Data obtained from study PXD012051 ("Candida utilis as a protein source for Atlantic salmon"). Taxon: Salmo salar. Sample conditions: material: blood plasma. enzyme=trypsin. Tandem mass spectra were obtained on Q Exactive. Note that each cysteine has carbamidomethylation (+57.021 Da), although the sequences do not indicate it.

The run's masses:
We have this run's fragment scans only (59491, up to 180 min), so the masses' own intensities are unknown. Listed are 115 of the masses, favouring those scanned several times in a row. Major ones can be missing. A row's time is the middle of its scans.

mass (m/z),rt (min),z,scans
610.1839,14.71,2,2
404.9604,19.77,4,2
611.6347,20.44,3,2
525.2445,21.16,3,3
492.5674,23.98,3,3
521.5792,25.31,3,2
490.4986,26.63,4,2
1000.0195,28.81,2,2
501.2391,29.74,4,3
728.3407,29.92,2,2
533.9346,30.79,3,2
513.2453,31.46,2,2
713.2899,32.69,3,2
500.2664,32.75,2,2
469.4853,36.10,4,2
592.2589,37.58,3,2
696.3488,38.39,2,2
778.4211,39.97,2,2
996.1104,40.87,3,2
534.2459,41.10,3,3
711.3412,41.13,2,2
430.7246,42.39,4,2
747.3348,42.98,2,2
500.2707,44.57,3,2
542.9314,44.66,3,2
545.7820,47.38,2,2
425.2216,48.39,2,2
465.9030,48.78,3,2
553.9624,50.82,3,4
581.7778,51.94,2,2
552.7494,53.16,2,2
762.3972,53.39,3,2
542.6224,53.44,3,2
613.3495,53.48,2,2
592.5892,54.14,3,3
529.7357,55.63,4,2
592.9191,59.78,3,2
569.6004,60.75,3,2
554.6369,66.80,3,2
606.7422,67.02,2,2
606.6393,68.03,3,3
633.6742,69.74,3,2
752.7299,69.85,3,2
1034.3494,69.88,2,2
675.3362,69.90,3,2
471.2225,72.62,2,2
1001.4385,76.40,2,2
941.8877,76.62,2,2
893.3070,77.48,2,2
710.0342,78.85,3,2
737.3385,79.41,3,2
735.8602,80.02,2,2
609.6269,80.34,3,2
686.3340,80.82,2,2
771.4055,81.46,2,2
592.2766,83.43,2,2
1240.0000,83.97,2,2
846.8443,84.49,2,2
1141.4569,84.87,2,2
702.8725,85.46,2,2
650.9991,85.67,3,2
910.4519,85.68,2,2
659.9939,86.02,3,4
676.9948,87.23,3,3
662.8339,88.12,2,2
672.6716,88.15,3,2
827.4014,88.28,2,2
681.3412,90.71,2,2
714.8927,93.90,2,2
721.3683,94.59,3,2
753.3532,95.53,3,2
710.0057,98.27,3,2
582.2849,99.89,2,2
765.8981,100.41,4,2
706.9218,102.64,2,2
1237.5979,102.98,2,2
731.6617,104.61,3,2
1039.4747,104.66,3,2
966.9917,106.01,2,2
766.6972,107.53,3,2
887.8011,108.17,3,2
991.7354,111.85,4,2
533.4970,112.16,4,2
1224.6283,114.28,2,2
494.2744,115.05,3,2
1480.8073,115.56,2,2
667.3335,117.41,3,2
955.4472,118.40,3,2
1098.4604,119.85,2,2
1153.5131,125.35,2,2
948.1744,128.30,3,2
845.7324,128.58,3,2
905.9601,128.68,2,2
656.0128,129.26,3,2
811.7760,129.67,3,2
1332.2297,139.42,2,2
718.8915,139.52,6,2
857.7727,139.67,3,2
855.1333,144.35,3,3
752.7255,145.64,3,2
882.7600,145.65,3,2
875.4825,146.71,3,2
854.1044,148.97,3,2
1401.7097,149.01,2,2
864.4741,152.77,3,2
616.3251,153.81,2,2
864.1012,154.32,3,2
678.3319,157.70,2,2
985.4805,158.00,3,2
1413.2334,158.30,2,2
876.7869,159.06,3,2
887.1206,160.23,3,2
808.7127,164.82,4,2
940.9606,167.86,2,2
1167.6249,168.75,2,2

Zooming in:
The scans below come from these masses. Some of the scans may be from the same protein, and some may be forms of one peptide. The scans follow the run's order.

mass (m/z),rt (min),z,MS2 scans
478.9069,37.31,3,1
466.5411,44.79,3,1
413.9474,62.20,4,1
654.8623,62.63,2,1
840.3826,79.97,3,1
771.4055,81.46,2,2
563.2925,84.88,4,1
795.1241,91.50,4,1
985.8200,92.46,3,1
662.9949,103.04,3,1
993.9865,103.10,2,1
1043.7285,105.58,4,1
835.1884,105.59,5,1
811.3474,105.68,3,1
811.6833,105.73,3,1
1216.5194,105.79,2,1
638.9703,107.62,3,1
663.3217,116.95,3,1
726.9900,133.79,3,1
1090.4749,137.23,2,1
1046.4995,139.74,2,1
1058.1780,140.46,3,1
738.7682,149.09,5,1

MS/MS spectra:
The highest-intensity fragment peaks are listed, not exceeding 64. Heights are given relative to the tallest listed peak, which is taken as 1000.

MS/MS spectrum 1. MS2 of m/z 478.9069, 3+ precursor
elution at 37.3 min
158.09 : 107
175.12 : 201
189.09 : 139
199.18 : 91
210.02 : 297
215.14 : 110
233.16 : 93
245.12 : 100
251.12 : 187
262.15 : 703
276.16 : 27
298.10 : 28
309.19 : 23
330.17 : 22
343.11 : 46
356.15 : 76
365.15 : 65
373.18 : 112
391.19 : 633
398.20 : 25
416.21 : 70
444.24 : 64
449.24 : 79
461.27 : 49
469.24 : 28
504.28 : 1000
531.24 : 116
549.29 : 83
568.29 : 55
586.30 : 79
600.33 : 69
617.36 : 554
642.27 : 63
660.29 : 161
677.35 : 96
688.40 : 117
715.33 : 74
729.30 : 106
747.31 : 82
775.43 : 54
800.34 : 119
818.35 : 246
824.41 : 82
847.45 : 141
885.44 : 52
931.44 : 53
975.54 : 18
Interpretation: TGKEDESALLESR
Chance of being right: 0.99
Could also be: none found
Identified fragments: {"158.09": "y1-NH3+", "175.12": "y1+", "245.12": "y2-NH3+", "262.15": "y2+", "309.19": "y5++", "330.17": "int LES", "365.15": "b7-H2O++", "373.18": "y3-H2O+", "391.19": "y3+", "398.20": "b4-H2O+", "416.21": "b4+", "504.28": "y4+", "531.24": "b5+", "600.33": "y5-NH3+", "617.36": "y5+", "642.27": "b6-H2O+", "688.40": "y6+", "729.30": "b7-H2O+", "747.31": "b7+", "775.43": "y7+", "800.34": "b8-H2O+", "818.35": "b8+", "931.44": "b9+"}

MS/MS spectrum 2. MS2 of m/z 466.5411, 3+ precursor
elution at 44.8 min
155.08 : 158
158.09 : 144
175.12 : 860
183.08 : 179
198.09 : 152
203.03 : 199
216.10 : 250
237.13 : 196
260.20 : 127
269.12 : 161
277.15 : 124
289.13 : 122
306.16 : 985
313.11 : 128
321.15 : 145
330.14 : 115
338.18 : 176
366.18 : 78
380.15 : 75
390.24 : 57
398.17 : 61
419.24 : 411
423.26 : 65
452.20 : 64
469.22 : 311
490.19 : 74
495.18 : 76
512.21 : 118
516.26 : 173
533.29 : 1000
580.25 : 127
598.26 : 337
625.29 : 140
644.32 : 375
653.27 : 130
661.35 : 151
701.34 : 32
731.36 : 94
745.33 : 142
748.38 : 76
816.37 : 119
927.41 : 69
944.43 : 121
Interpretation: GCVHQAFEMYR
Chance of being right: 0.99
Could also be: none found
Identified fragments: {"158.09": "y1-NH3+", "175.12": "y1+", "289.13": "a3+", "321.15": "y2-NH3+", "338.18": "y2+", "452.20": "y3-NH3+", "469.22": "y3+", "580.25": "y4-H2O+", "598.26": "y4+", "745.33": "y5+", "816.37": "y6+", "927.41": "y7-NH3+", "944.43": "y7+"}

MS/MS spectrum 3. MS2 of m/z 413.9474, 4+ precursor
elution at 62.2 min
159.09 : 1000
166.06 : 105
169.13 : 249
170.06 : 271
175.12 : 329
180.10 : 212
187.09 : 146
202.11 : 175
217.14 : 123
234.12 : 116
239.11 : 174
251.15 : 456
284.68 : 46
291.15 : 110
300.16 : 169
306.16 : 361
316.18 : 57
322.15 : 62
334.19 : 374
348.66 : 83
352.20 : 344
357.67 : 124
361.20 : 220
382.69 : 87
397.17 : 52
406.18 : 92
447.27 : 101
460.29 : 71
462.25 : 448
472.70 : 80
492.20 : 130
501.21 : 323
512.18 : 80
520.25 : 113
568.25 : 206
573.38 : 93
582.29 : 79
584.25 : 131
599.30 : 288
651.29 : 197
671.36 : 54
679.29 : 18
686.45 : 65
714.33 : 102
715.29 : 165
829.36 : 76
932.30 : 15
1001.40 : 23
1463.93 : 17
Interpretation: IHTIWGDDDHTWR selected as M+1
Chance of being right: 0.99
Could also be: none found
Identified fragments: {"159.09": "imm(W)", "175.12": "y1+", "239.11": "int HT", "251.15": "b2+", "291.15": "y4-H2O++", "300.16": "y4++", "334.19": "b3-H2O+", "348.66": "y5-H2O++", "352.20": "b3+", "357.67": "y5++", "361.20": "y2+", "406.18": "y6-H2O++", "447.27": "b4-H2O+", "462.25": "y3+", "472.70": "y7++", "492.20": "y8-H2O++", "501.21": "y8++", "599.30": "y4+", "714.33": "y5+", "829.36": "y6+", "1001.40": "y8+"}

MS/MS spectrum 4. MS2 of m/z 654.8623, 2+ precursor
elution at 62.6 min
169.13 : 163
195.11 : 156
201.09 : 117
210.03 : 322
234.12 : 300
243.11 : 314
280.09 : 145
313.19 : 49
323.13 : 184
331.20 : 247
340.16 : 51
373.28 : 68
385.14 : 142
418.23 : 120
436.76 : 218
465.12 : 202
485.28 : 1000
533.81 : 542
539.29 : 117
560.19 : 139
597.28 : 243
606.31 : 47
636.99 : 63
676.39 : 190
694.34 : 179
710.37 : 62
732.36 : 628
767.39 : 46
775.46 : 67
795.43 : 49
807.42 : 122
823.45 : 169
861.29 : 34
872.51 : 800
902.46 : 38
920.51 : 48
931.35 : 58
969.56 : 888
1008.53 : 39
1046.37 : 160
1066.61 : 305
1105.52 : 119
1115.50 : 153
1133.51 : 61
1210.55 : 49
Interpretation: AGNPPPVTSDLLK
Chance of being right: 0.99
Could also be: none found
Identified fragments: {"195.11": "int PP", "243.11": "b3+", "323.13": "b4-NH3+", "340.16": "b4+", "373.28": "y3+", "436.76": "y8++", "485.28": "y9++", "533.81": "y10++", "597.28": "int PPVTSD", "676.39": "y6+", "775.46": "y7+", "872.51": "y8+", "969.56": "y9+", "1066.61": "y10+"}
Probably co-isolated: NPDGDPRPWCFTTSPSK [z=3] - y3+ 331.20, y4+ 418.23, y7+ 767.39, y10+ 1210.55

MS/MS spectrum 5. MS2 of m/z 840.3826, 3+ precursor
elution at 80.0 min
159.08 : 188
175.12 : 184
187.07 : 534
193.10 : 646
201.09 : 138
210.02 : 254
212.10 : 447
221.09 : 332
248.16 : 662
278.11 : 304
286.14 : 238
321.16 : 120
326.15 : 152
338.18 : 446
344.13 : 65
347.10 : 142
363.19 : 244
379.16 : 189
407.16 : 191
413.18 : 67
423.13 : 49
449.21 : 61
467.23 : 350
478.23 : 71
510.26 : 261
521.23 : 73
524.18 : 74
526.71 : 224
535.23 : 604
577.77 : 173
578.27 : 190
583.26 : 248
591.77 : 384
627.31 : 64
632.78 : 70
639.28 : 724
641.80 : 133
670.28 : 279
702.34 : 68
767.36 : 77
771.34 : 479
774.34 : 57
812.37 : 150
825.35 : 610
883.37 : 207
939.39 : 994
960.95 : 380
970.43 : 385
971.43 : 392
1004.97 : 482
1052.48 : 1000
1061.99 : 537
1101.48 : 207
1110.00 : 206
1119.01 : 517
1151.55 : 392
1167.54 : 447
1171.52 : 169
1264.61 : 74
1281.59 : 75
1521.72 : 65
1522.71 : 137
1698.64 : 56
Interpretation: GEPNNSGGREPCIVINWGDEYR
Chance of being right: 0.99
Could also be: none found
Identified fragments: {"159.08": "a2+", "175.12": "y1+", "187.07": "b2+", "321.16": "y2-NH3+", "326.15": "int PNN", "338.18": "y2+", "413.18": "y6++", "449.21": "y3-H2O+", "467.23": "y3+", "639.28": "y5+", "825.35": "y6+", "939.39": "y7+", "960.95": "y16++", "1052.48": "y8+", "1110.00": "y19-NH3++", "1151.55": "y9+", "1521.72": "y12+"}

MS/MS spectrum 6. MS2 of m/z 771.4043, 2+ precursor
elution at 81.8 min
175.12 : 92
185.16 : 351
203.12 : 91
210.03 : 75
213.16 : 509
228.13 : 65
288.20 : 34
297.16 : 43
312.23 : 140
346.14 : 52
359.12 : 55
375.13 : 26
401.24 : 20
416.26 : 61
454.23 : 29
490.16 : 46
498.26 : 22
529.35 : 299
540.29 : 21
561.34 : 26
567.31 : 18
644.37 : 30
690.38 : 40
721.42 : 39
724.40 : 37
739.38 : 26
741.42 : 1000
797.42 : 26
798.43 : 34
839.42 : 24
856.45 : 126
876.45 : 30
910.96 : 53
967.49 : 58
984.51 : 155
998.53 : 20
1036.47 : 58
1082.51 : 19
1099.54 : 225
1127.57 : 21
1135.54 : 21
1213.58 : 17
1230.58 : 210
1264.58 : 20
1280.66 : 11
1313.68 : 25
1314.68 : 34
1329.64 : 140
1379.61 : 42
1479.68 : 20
Interpretation: IVVMDQDPDIQLR
Chance of being right: 0.99
Could also be: none found
Identified fragments: {"175.12": "y1+", "185.16": "a2+", "213.16": "b2+", "288.20": "y2+", "312.23": "b3+", "346.14": "int VMD", "359.12": "int DQD", "375.13": "int MDQ", "416.26": "y3+", "454.23": "int PDIQ", "490.16": "int MDQD", "529.35": "y4+", "540.29": "b5-H2O+", "567.31": "int PDIQL", "644.37": "y5+", "724.40": "y6-NH3+", "741.42": "y6+", "839.42": "y7-NH3+", "856.45": "y7+", "967.49": "y8-NH3+", "984.51": "y8+", "1082.51": "y9-NH3+", "1099.54": "y9+", "1230.58": "y10+", "1329.64": "y11+"}

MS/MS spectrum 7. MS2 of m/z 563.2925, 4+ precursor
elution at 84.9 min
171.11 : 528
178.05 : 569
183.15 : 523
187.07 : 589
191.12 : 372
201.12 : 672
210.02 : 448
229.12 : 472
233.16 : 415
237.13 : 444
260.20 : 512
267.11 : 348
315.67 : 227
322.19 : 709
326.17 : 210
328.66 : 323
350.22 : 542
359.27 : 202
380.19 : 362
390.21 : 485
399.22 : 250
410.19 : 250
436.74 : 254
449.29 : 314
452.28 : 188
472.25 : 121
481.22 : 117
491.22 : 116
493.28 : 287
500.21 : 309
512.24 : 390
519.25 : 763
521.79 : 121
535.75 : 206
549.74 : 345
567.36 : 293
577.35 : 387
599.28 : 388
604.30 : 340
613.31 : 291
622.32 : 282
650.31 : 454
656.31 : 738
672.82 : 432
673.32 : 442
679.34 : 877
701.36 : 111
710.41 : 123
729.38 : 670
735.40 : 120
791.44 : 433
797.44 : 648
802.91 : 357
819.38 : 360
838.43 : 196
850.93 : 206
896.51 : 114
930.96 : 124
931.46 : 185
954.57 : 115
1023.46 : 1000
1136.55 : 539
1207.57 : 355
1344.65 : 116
Interpretation: AVIEHELLHALGFYHEQSR selected as M+1
Chance of being right: 0.95
Could also be: AIVEHELLHALGFYHEQSR selected as M+1 [0.05]
The evidence is split between these peptides.
Identified fragments under the best match: {"171.11": "b2+", "322.19": "int LHA", "328.66": "y5++", "380.19": "int IEH", "390.21": "y3+", "410.19": "y6++", "493.28": "int HELL", "512.24": "y8++", "519.25": "y4+", "521.79": "b9++", "604.30": "y10++", "656.31": "y5+", "672.82": "y11++", "673.32": "y11++ M+1", "679.34": "b6+", "729.38": "y12++", "819.38": "y6+", "1023.46": "y8+", "1136.55": "y9+", "1207.57": "y10+", "1344.65": "y11+"}

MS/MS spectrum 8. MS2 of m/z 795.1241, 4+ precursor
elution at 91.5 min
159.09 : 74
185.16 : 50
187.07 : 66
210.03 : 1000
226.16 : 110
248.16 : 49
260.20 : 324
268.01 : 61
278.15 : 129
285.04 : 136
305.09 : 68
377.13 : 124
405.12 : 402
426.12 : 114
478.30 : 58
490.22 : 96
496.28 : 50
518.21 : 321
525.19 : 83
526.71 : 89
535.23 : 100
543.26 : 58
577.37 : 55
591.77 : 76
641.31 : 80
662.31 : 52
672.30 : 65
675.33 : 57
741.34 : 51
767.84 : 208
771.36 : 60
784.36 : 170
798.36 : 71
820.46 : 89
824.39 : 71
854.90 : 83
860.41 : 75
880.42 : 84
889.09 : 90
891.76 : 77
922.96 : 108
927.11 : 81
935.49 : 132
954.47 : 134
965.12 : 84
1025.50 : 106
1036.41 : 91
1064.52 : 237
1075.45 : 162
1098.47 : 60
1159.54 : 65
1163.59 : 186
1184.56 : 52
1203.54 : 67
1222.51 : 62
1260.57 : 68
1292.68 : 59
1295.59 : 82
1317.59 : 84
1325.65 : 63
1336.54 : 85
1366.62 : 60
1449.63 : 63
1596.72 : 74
Interpretation: GEPNNSGGREPCIVINWGDEYRWNDIK selected as M+2
Chance of being right: 0.55
Could also be: none found
Identified fragments: {"159.09": "imm(W)", "187.07": "b2+", "260.20": "y2+", "741.34": "y11++", "798.36": "y12++", "854.90": "y13++", "1295.59": "y10+"}

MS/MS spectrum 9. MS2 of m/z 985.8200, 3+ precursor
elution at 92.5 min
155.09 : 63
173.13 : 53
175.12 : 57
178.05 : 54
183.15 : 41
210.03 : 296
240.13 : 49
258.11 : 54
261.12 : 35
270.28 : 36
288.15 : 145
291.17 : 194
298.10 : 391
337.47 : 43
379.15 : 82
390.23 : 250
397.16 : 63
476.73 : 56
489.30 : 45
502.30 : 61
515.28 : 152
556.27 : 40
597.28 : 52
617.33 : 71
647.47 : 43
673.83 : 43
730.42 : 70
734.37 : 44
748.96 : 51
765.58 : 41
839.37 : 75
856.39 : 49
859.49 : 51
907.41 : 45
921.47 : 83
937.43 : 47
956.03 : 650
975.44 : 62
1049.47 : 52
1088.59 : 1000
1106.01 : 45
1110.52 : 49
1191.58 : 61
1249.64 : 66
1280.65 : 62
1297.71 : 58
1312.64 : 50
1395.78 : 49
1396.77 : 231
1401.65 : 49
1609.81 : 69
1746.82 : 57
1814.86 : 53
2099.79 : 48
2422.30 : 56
Interpretation: HCVSLGANLASVHSSADDQFLQEVVGSK
Chance of being right: 0.90
Could also be: none found
Identified fragments: {"291.17": "y3+", "298.10": "b2+", "379.15": "b3-H2O+", "390.23": "y4+", "397.16": "b3+", "476.73": "b9++", "489.30": "y5+", "597.28": "b5+", "673.83": "b13++", "839.37": "b8+", "859.49": "y8+", "975.44": "b19++", "1110.52": "b11+", "1191.58": "b12-H2O+", "1249.64": "y11+", "1746.82": "y16+"}

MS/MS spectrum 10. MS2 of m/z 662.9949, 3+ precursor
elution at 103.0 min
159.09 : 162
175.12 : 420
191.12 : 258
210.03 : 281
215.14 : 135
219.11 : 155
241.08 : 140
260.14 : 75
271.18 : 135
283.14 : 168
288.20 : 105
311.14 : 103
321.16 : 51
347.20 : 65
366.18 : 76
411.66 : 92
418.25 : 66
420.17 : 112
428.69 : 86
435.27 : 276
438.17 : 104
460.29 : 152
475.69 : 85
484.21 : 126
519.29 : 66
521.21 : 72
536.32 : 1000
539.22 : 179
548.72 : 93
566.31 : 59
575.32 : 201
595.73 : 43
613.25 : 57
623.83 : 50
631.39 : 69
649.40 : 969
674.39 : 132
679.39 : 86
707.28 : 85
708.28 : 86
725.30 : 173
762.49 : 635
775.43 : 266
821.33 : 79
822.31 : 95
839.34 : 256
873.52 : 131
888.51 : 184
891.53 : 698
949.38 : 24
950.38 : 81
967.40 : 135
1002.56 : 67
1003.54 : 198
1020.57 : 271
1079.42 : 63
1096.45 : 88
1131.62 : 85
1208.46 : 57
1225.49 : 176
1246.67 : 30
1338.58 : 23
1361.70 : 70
Interpretation: NGEHTWNQEELLTFLR
Chance of being right: 0.99
Could also be: none found
Identified fragments: {"159.09": "imm(W)", "175.12": "y1+", "215.14": "int LT", "271.18": "y2-NH3+", "288.20": "y2+", "411.66": "b7-NH3++", "418.25": "y3-NH3+", "420.17": "b7++", "435.27": "y3+", "438.17": "b4+", "475.69": "b8-NH3++", "484.21": "b8++", "519.29": "y4-NH3+", "521.21": "b5-H2O+", "536.32": "y4+", "539.22": "b5+", "548.72": "b9++", "613.25": "b10++", "631.39": "y5-H2O+", "649.40": "y5+", "707.28": "b6-H2O+", "708.28": "b6-NH3+", "725.30": "b6+", "762.49": "y6+", "821.33": "b7-H2O+", "822.31": "b7-NH3+", "839.34": "b7+", "873.52": "y7-H2O+", "891.53": "y7+", "949.38": "b8-H2O+", "950.38": "b8-NH3+", "967.40": "b8+", "1002.56": "y8-H2O+", "1003.54": "y8-NH3+", "1020.57": "y8+", "1079.42": "b9-NH3+", "1096.45": "b9+", "1208.46": "b10-NH3+", "1225.49": "b10+", "1338.58": "b11+"}

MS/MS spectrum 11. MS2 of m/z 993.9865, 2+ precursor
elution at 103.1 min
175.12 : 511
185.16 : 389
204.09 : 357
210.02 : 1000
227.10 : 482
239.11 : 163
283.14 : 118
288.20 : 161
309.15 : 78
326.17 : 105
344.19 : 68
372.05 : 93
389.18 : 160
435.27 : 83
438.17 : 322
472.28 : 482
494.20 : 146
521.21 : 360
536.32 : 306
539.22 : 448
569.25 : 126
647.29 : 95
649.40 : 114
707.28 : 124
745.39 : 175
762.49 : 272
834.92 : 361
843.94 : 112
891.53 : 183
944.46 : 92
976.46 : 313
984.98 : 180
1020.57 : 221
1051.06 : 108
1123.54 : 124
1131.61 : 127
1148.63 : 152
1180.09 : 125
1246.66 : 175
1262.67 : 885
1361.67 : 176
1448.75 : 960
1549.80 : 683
Same neutral mass as scan 10, in a different charge state and at about the same time. Shared peaks include scan 10's y1+, y2+, y3+, y4+, y5+, y6+, y7+ and y8+.
Interpretation: NGEHTWNQEELLTFLR
Chance of being right: 0.99
Could also be: none found
Identified fragments: {"175.12": "y1+", "239.11": "int HT", "288.20": "y2+", "435.27": "y3+", "438.17": "b4+", "521.21": "b5-H2O+", "536.32": "y4+", "539.22": "b5+", "649.40": "y5+", "707.28": "b6-H2O+", "762.49": "y6+", "834.92": "y13-H2O++", "843.94": "y13++", "891.53": "y7+", "984.98": "precursor-H2O++", "1020.57": "y8+", "1131.61": "y9-NH3+", "1148.63": "y9+", "1262.67": "y10+", "1448.75": "y11+", "1549.80": "y12+"}

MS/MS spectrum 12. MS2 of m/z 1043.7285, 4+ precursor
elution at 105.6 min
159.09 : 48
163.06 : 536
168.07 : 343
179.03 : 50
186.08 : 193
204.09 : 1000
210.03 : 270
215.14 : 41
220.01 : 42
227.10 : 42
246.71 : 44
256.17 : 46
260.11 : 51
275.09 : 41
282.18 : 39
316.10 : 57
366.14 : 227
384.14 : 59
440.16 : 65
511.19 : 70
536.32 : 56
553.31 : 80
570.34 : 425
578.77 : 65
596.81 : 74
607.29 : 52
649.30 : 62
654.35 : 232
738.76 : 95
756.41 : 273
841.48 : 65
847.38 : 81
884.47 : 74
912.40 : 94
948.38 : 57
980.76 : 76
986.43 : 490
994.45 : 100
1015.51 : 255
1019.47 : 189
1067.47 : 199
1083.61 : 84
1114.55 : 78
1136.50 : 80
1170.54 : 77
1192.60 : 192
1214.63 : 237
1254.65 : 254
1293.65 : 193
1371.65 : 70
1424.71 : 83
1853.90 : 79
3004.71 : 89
Interpretation: VRPVSDYSDHTGGYTGMYFHLASGEN(deam)DVVMQWPALNR selected as M+1
Chance of being right: 0.65
Could also be: VRPVSDYSDHTGGYTGMYFHLASGENDVVMQWPALNR selected as M+2 [0.25]
A deamidated peptide is hard to tell from a heavier isotope of the unmodified one.
Identified fragments under the best match: {"159.09": "imm(W)", "256.17": "b2+", "282.18": "int PAL", "553.31": "y5-NH3+", "570.34": "y5+", "578.77": "b10++", "649.30": "b12-NH3++", "654.35": "b6+", "756.41": "y6+", "884.47": "y7+", "912.40": "b17++", "1015.51": "y8+", "1019.47": "b9+", "1067.47": "b19++"}

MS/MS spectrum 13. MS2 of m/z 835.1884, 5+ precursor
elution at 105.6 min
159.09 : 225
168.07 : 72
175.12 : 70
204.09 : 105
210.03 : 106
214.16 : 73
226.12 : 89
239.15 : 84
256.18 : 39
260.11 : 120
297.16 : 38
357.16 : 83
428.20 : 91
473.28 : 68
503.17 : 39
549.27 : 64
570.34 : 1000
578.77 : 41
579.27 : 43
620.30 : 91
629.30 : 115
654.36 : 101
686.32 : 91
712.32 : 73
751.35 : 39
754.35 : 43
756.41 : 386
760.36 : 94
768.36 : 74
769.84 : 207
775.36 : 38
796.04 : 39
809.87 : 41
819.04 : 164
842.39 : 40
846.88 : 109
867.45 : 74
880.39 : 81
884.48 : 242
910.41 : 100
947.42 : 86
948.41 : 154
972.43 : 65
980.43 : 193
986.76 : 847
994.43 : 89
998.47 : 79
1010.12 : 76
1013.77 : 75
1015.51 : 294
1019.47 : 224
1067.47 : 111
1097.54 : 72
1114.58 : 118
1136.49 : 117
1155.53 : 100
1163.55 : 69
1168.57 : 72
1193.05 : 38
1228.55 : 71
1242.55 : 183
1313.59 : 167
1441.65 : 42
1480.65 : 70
Interpretation: VRPVSDYSDHTGGYTGMYFHLASGEN(deam)DVVMQWPALNR selected as M+1
Chance of being right: 0.55
Could also be: VRPVSDYSDHTGGYTGMYFHLASGENDVVMQWPALNR selected as M+2 [0.35]
A deamidated peptide is hard to tell from a heavier isotope of the unmodified one.
Identified fragments under the best match: {"159.09": "imm(W)", "175.12": "y1+", "239.15": "b2-NH3+", "256.18": "b2+", "260.11": "int MQ", "473.28": "y4+", "570.34": "y5+", "578.77": "b10++", "579.27": "b10++ M+1", "629.30": "b11++", "654.36": "b6+", "686.32": "b13++", "756.41": "y6+", "809.87": "b15-NH3++", "819.04": "b22+++", "846.88": "b16++", "867.45": "y7-NH3+", "884.48": "y7+", "948.41": "b26+++", "986.76": "b27+++", "1015.51": "y8+", "1019.47": "b9+", "1067.47": "b19++", "1114.58": "y9+"}

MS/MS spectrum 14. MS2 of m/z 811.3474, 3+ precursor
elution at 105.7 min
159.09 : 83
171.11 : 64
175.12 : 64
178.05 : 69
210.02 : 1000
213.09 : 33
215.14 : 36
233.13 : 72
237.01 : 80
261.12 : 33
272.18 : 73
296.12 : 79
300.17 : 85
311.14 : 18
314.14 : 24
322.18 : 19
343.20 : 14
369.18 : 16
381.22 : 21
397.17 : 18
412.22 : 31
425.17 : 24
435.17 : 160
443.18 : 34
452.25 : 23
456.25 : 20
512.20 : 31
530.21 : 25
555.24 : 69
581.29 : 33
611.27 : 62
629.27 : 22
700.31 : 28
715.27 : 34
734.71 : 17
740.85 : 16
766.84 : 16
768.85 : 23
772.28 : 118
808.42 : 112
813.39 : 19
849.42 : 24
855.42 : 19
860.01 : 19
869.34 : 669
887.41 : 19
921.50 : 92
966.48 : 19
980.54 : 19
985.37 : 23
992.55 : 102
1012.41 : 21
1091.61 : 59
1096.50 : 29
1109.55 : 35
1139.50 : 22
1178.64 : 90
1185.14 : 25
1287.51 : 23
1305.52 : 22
Interpretation: LWWDNPTNVGTYDPGCGCYR selected as M+1
Chance of being right: 0.85
Could also be: none found
Identified fragments: {"159.09": "imm(W)", "175.12": "y1+", "272.18": "a2+", "300.17": "b2+", "412.22": "int PTNV", "435.17": "y7++", "555.24": "y4+", "715.27": "y5+", "772.28": "y6+", "869.34": "y7+", "1287.51": "y11-H2O+"}

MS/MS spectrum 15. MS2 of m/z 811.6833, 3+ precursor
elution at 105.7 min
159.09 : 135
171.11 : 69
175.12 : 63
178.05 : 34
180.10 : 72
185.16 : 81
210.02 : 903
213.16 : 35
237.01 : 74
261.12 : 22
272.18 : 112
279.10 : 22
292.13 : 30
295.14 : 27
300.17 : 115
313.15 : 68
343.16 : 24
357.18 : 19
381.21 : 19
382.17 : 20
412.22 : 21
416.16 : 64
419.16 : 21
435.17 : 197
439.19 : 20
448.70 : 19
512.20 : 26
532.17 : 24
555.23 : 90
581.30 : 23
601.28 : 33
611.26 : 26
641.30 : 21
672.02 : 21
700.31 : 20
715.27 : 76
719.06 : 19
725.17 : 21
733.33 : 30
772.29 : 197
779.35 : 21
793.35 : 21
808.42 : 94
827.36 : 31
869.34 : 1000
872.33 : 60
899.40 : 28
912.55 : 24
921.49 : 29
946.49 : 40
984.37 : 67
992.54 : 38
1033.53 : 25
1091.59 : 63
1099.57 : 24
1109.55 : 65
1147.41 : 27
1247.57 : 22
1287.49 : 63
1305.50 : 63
Interpretation: LWWDNPTNVGTYDPGCGCYR selected as M+2
Chance of being right: 0.95
Could also be: none found
Identified fragments: {"159.09": "imm(W)", "175.12": "y1+", "272.18": "a2+", "279.10": "int YD", "295.14": "int NPT-H2O", "300.17": "b2+", "313.15": "int NPT", "412.22": "int PTNV", "416.16": "int WDN", "435.17": "y7++", "555.23": "y4+", "601.28": "b4+", "715.27": "y5+", "772.29": "y6+", "869.34": "y7+", "984.37": "y8+", "1147.41": "y9+", "1287.49": "y11-H2O+", "1305.50": "y11+"}

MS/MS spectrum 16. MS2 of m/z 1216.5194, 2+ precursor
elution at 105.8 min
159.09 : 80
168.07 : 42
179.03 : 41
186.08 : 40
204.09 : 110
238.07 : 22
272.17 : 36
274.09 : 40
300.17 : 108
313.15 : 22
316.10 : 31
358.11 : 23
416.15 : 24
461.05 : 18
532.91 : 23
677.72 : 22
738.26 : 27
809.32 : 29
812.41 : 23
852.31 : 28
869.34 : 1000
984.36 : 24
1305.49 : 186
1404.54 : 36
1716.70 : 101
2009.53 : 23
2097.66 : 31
Interpretation: LWWDNPTNVGTYDPGCGCYR selected as M+1
Chance of being right: 0.90
Could also be: none found
Identified fragments: {"159.09": "imm(W)", "272.17": "a2+", "300.17": "b2+", "313.15": "int NPT", "416.15": "int WDN", "852.31": "y7-NH3+", "869.34": "y7+", "984.36": "y8+", "1305.49": "y11+", "1716.70": "y15+"}

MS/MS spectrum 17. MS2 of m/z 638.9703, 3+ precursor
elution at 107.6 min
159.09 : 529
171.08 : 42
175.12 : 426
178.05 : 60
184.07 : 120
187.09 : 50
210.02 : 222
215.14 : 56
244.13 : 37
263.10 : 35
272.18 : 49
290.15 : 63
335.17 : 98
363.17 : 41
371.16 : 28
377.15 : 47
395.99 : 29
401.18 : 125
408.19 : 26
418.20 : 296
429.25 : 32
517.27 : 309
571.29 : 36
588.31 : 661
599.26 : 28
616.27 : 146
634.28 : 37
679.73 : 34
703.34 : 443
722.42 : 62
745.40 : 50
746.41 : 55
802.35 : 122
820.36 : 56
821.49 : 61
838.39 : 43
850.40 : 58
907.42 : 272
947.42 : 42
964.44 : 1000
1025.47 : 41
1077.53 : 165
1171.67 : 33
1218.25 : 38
Interpretation: TGGFSTTWIGGFDAVQDR
Chance of being right: 0.99
Could also be: none found
Identified fragments: {"159.09": "imm(W)", "175.12": "y1+", "263.10": "int FD", "290.15": "y2+", "335.17": "a4+", "363.17": "b4+", "377.15": "int GGFD", "401.18": "y3-NH3+", "418.20": "y3+", "517.27": "y4+", "571.29": "y5-NH3+", "588.31": "y5+", "634.28": "b7-H2O+", "703.34": "y6+", "820.36": "b8-H2O+", "850.40": "y7+", "907.42": "y8+", "947.42": "y9-NH3+", "964.44": "y9+", "1077.53": "y10+"}

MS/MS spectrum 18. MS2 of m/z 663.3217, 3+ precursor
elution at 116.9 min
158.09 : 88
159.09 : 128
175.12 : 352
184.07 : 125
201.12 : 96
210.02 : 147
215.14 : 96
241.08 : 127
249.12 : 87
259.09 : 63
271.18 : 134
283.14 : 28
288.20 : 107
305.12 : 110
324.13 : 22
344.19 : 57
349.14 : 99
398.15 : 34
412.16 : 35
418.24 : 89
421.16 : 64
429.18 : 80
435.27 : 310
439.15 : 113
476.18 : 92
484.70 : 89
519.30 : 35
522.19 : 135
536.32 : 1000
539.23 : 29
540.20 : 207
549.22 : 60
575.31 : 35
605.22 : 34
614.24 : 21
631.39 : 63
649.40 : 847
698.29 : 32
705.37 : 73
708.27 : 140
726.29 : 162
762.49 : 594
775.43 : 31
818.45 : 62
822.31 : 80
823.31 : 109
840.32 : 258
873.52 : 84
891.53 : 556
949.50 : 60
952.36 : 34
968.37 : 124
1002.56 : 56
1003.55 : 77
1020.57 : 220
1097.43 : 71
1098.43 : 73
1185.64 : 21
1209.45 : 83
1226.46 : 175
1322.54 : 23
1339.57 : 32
Compared with scan 10, this peptide measures about 0.98 Da heavier. Shared peaks include that scan's y1+, y2+, y3+, y4+, y5+, y6+, y7+ and y8+. Shifted by that mass: scan 10's b4+ to 439.15, b5+ to 540.20, b6+ to 726.29, b7+ to 840.32, b8+ to 968.37.
Interpretation: N(deam)GEHTWNQEELLTFLR
Chance of being right: 0.98
Could also be: none found
Identified fragments: {"158.09": "y1-NH3+", "159.09": "imm(W)", "175.12": "y1+", "215.14": "int LT", "241.08": "int EE-H2O", "249.12": "int TF", "259.09": "int EE", "271.18": "y2-NH3+", "288.20": "y2+", "324.13": "int GEH", "412.16": "b7-NH3++", "418.24": "y3-NH3+", "435.27": "y3+", "439.15": "b4+", "476.18": "b8-NH3++", "484.70": "b8++", "519.30": "y4-NH3+", "522.19": "b5-H2O+", "536.32": "y4+", "540.20": "b5+", "549.22": "b9++", "605.22": "b10-NH3++", "631.39": "y5-H2O+", "649.40": "y5+", "698.29": "a6+", "708.27": "b6-H2O+", "726.29": "b6+", "762.49": "y6+", "822.31": "b7-H2O+", "823.31": "b7-NH3+", "840.32": "b7+", "873.52": "y7-H2O+", "891.53": "y7+", "968.37": "b8+", "1002.56": "y8-H2O+", "1003.55": "y8-NH3+", "1020.57": "y8+", "1097.43": "b9+", "1098.43": "b9+ M+1", "1209.45": "b10-NH3+", "1226.46": "b10+", "1322.54": "b11-NH3+", "1339.57": "b11+"}

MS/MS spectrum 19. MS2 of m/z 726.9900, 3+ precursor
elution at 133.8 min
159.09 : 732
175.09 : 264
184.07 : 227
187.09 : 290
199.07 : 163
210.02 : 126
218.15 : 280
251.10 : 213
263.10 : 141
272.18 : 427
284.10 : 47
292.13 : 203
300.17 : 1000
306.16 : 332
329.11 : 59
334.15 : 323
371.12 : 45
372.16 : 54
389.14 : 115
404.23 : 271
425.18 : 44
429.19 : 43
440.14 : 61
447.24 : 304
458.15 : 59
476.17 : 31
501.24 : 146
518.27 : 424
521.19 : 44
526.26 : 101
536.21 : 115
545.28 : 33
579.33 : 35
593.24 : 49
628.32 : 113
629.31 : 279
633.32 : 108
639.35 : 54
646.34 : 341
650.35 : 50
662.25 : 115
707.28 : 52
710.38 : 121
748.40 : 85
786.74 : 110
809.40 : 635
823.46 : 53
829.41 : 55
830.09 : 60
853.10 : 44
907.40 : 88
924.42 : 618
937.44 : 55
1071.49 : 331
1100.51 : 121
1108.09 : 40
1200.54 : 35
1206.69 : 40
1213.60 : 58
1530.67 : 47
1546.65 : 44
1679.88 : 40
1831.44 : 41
Interpretation: LWFWSDGSEFDYQNWAK
Chance of being right: 0.99
Could also be: none found
Identified fragments: {"159.09": "imm(W)", "218.15": "y2+", "263.10": "int FD", "272.18": "a2+", "292.13": "int YQ", "300.17": "b2+", "306.16": "int WF-CO", "334.15": "int WF", "372.16": "int NWA", "389.14": "int WSD", "404.23": "y3+", "429.19": "int QNW", "447.24": "b3+", "501.24": "y4-NH3+", "518.27": "y4+", "536.21": "int FWSD", "629.31": "y5-NH3+", "633.32": "b4+", "646.34": "y5+", "809.40": "y6+", "907.40": "y7-NH3+", "924.42": "y7+", "1071.49": "y8+", "1200.54": "y9+", "1546.65": "y13+"}

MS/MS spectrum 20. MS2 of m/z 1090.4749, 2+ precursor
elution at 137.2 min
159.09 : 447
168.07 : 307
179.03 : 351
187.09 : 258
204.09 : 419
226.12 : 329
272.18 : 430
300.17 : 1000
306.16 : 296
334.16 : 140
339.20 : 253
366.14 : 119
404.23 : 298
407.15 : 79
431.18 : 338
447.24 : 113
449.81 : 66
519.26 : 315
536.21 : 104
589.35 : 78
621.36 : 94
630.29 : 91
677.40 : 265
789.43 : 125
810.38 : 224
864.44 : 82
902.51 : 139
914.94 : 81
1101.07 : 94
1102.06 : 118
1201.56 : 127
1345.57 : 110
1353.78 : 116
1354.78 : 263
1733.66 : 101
Relative to scan 19, the neutral mass is about 0.99 Da heavier. Shared peaks include scan 19's b2+, b3+ and y3+. Moved by the same mass: scan 19's y4+ to 519.26, y6+ to 810.38.
Interpretation: LWFWSDGSEFDYQN(deam)WAK
Chance of being right: 0.90
Could also be: none found
Identified fragments: {"159.09": "imm(W)", "272.18": "a2+", "300.17": "b2+", "404.23": "y3+", "407.15": "int DYQ", "447.24": "b3+", "519.26": "y4+", "536.21": "int FWSD", "630.29": "y5-NH3+", "810.38": "y6+", "1345.57": "y11+"}

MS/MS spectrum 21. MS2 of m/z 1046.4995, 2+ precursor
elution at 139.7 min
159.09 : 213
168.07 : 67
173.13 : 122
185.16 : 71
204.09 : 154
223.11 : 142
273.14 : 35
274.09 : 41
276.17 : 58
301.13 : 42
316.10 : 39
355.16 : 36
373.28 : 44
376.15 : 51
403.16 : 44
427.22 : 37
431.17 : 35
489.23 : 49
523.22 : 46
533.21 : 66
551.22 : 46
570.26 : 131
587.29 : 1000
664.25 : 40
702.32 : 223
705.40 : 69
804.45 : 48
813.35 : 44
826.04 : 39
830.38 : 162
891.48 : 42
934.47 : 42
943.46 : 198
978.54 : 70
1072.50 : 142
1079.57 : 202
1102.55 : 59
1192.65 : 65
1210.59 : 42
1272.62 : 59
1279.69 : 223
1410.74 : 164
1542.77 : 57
Interpretation: SYGGWMMSLTSSVNSMLLK
Chance of being right: 0.90
Could also be: none found
Identified fragments: {"159.09": "imm(W)", "223.11": "a2+", "301.13": "int GGW", "373.28": "y3+", "533.21": "b5-H2O+", "551.22": "b5+", "664.25": "b6-H2O+", "705.40": "y6+", "978.54": "y9+", "1079.57": "y10+", "1192.65": "y11+", "1279.69": "y12+", "1410.74": "y13+"}

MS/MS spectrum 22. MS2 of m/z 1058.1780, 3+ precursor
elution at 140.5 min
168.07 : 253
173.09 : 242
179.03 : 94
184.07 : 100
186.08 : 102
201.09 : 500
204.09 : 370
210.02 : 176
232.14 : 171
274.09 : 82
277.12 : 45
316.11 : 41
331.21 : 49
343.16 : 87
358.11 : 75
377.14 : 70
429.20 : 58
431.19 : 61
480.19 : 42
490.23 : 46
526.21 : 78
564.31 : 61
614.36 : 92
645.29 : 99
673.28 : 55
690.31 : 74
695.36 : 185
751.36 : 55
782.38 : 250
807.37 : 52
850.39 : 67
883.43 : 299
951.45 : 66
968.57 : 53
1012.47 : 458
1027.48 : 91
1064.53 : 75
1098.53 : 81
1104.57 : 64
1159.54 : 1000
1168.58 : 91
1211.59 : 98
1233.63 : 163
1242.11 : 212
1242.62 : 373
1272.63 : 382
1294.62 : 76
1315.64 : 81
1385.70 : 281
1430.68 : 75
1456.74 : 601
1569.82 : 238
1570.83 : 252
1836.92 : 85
Interpretation: AEIDNFFETNGVEHLALIFETSNSYVGR
Chance of being right: 0.99
Could also be: none found
Identified fragments: {"173.09": "a2+", "201.09": "b2+", "232.14": "y2+", "277.12": "int FE", "331.21": "y3+", "343.16": "int IDN", "377.14": "int DNF", "429.20": "b4+", "526.21": "b5-NH3+", "673.28": "b6-NH3+", "690.31": "b6+", "695.36": "y6+", "782.38": "y7+", "850.39": "b15-NH3++", "883.43": "y8+", "1012.47": "y9+", "1159.54": "y10+", "1168.58": "y21++", "1242.11": "y22++", "1242.62": "y22++ M+1", "1272.63": "y11+", "1315.64": "y23++", "1385.70": "y12+", "1456.74": "y13+", "1569.82": "y14+", "1570.83": "y14+ M+1"}

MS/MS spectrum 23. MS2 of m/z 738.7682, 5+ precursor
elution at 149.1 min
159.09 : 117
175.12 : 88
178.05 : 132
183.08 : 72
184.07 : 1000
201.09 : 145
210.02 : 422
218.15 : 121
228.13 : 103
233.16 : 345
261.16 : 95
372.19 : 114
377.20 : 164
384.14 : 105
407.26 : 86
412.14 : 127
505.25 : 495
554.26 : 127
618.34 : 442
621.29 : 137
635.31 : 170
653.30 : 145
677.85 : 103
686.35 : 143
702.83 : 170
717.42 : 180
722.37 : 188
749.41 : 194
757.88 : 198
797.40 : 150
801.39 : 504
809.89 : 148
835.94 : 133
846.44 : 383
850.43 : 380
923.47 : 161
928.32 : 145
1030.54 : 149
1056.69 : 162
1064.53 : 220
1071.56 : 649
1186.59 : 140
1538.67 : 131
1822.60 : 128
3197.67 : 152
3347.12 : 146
Interpretation: YPCGMWILFHVLTVQAEEAAGKDPQEVLQAMR selected as M+2
Chance of being right: 0.90
Could also be: none found
Identified fragments: {"159.09": "imm(W)", "175.12": "y1+", "372.19": "int AGKD", "377.20": "y3+", "505.25": "y4+", "618.34": "y5+", "653.30": "b10++", "677.85": "y12-NH3++", "686.35": "y12++", "702.83": "b11++", "717.42": "y6+", "809.89": "b13++", "846.44": "y7+", "850.43": "b14-H2O++", "923.47": "b15++", "1071.56": "y9+", "1186.59": "y10+"}

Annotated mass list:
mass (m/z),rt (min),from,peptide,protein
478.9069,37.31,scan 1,TGKEDESALLESR,Metalloendopeptidase (A0A1S3MA64)
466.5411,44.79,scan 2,GCVHQAFEMYR,Metalloendopeptidase (A0A1S3MA64)
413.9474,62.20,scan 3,IHTIWGDDDHTWR selected as M+1,Metalloendopeptidase (A0A1S3MA64)
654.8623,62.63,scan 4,AGNPPPVTSDLLK,Sulfhydryl oxidase (A0A1S3PBL0)
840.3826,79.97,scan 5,GEPNNSGGREPCIVINWGDEYR,ssl-2
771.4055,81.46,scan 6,IVVMDQDPDIQLR,Metalloendopeptidase (A0A1S3MA64)
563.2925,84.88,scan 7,AVIEHELLHALGFYHEQSR selected as M+1,Metalloendopeptidase (A0A1S3MA64)
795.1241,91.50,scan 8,GEPNNSGGREPCIVINWGDEYRWNDIK selected as M+2 (uncertain),"ssl-2, if the peptide is right"
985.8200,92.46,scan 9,HCVSLGANLASVHSSADDQFLQEVVGSK,ssl-2
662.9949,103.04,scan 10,NGEHTWNQEELLTFLR,Sulfhydryl oxidase (A0A1S3PBL0)
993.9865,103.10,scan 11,NGEHTWNQEELLTFLR,Sulfhydryl oxidase (A0A1S3PBL0)
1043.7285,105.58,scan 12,VRPVSDYSDHTGGYTGMYFHLASGEN(deam)DVVMQWPALNR selected as M+1 (uncertain),Metalloendopeptidase (A0A1S3MA64)
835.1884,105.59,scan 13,VRPVSDYSDHTGGYTGMYFHLASGEN(deam)DVVMQWPALNR selected as M+1 (uncertain),Metalloendopeptidase (A0A1S3MA64)
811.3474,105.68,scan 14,LWWDNPTNVGTYDPGCGCYR selected as M+1,Metalloendopeptidase (A0A1S3MA64)
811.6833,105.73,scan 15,LWWDNPTNVGTYDPGCGCYR selected as M+2,Metalloendopeptidase (A0A1S3MA64)
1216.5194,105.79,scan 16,LWWDNPTNVGTYDPGCGCYR selected as M+1,Metalloendopeptidase (A0A1S3MA64)
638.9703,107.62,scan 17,TGGFSTTWIGGFDAVQDR,ssl-2
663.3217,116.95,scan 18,N(deam)GEHTWNQEELLTFLR,Sulfhydryl oxidase (A0A1S3PBL0)
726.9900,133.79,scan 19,LWFWSDGSEFDYQNWAK,ssl-2
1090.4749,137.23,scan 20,LWFWSDGSEFDYQN(deam)WAK,ssl-2
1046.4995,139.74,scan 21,SYGGWMMSLTSSVNSMLLK,HEBP2
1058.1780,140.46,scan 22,AEIDNFFETNGVEHLALIFETSNSYVGR,Sulfhydryl oxidase (A0A1S3PBL0)
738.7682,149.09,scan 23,YPCGMWILFHVLTVQAEEAAGKDPQEVLQAMR selected as M+2,Sulfhydryl oxidase (A0A1S3PBL0)

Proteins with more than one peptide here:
- Scans 1, 2, 3, 6, 7, 12, 13, 14, 15 and 16: 7 peptides of Metalloendopeptidase (LOC106571464, A0A1S3MA64). These scans cover residues 88-98, 146-164, 315-327, 371-383, 465-501, 505-517 and 536-555 of its 604 residues.
- Scans 4, 10, 11, 18, 22 and 23: 4 peptides of Sulfhydryl oxidase (LOC106584316, A0A1S3PBL0). These scans cover residues 184-211, 282-294, 415-446 and 523-538 of its 812 residues.
- Scans 5, 9, 17, 19 and 20: 4 peptides of Serum lectin isoform 1 precursor isoform X1 (ssl-2, A0ABM3E246). These scans cover residues 81-165 of its 189 residues. Scan 8 may belong here too.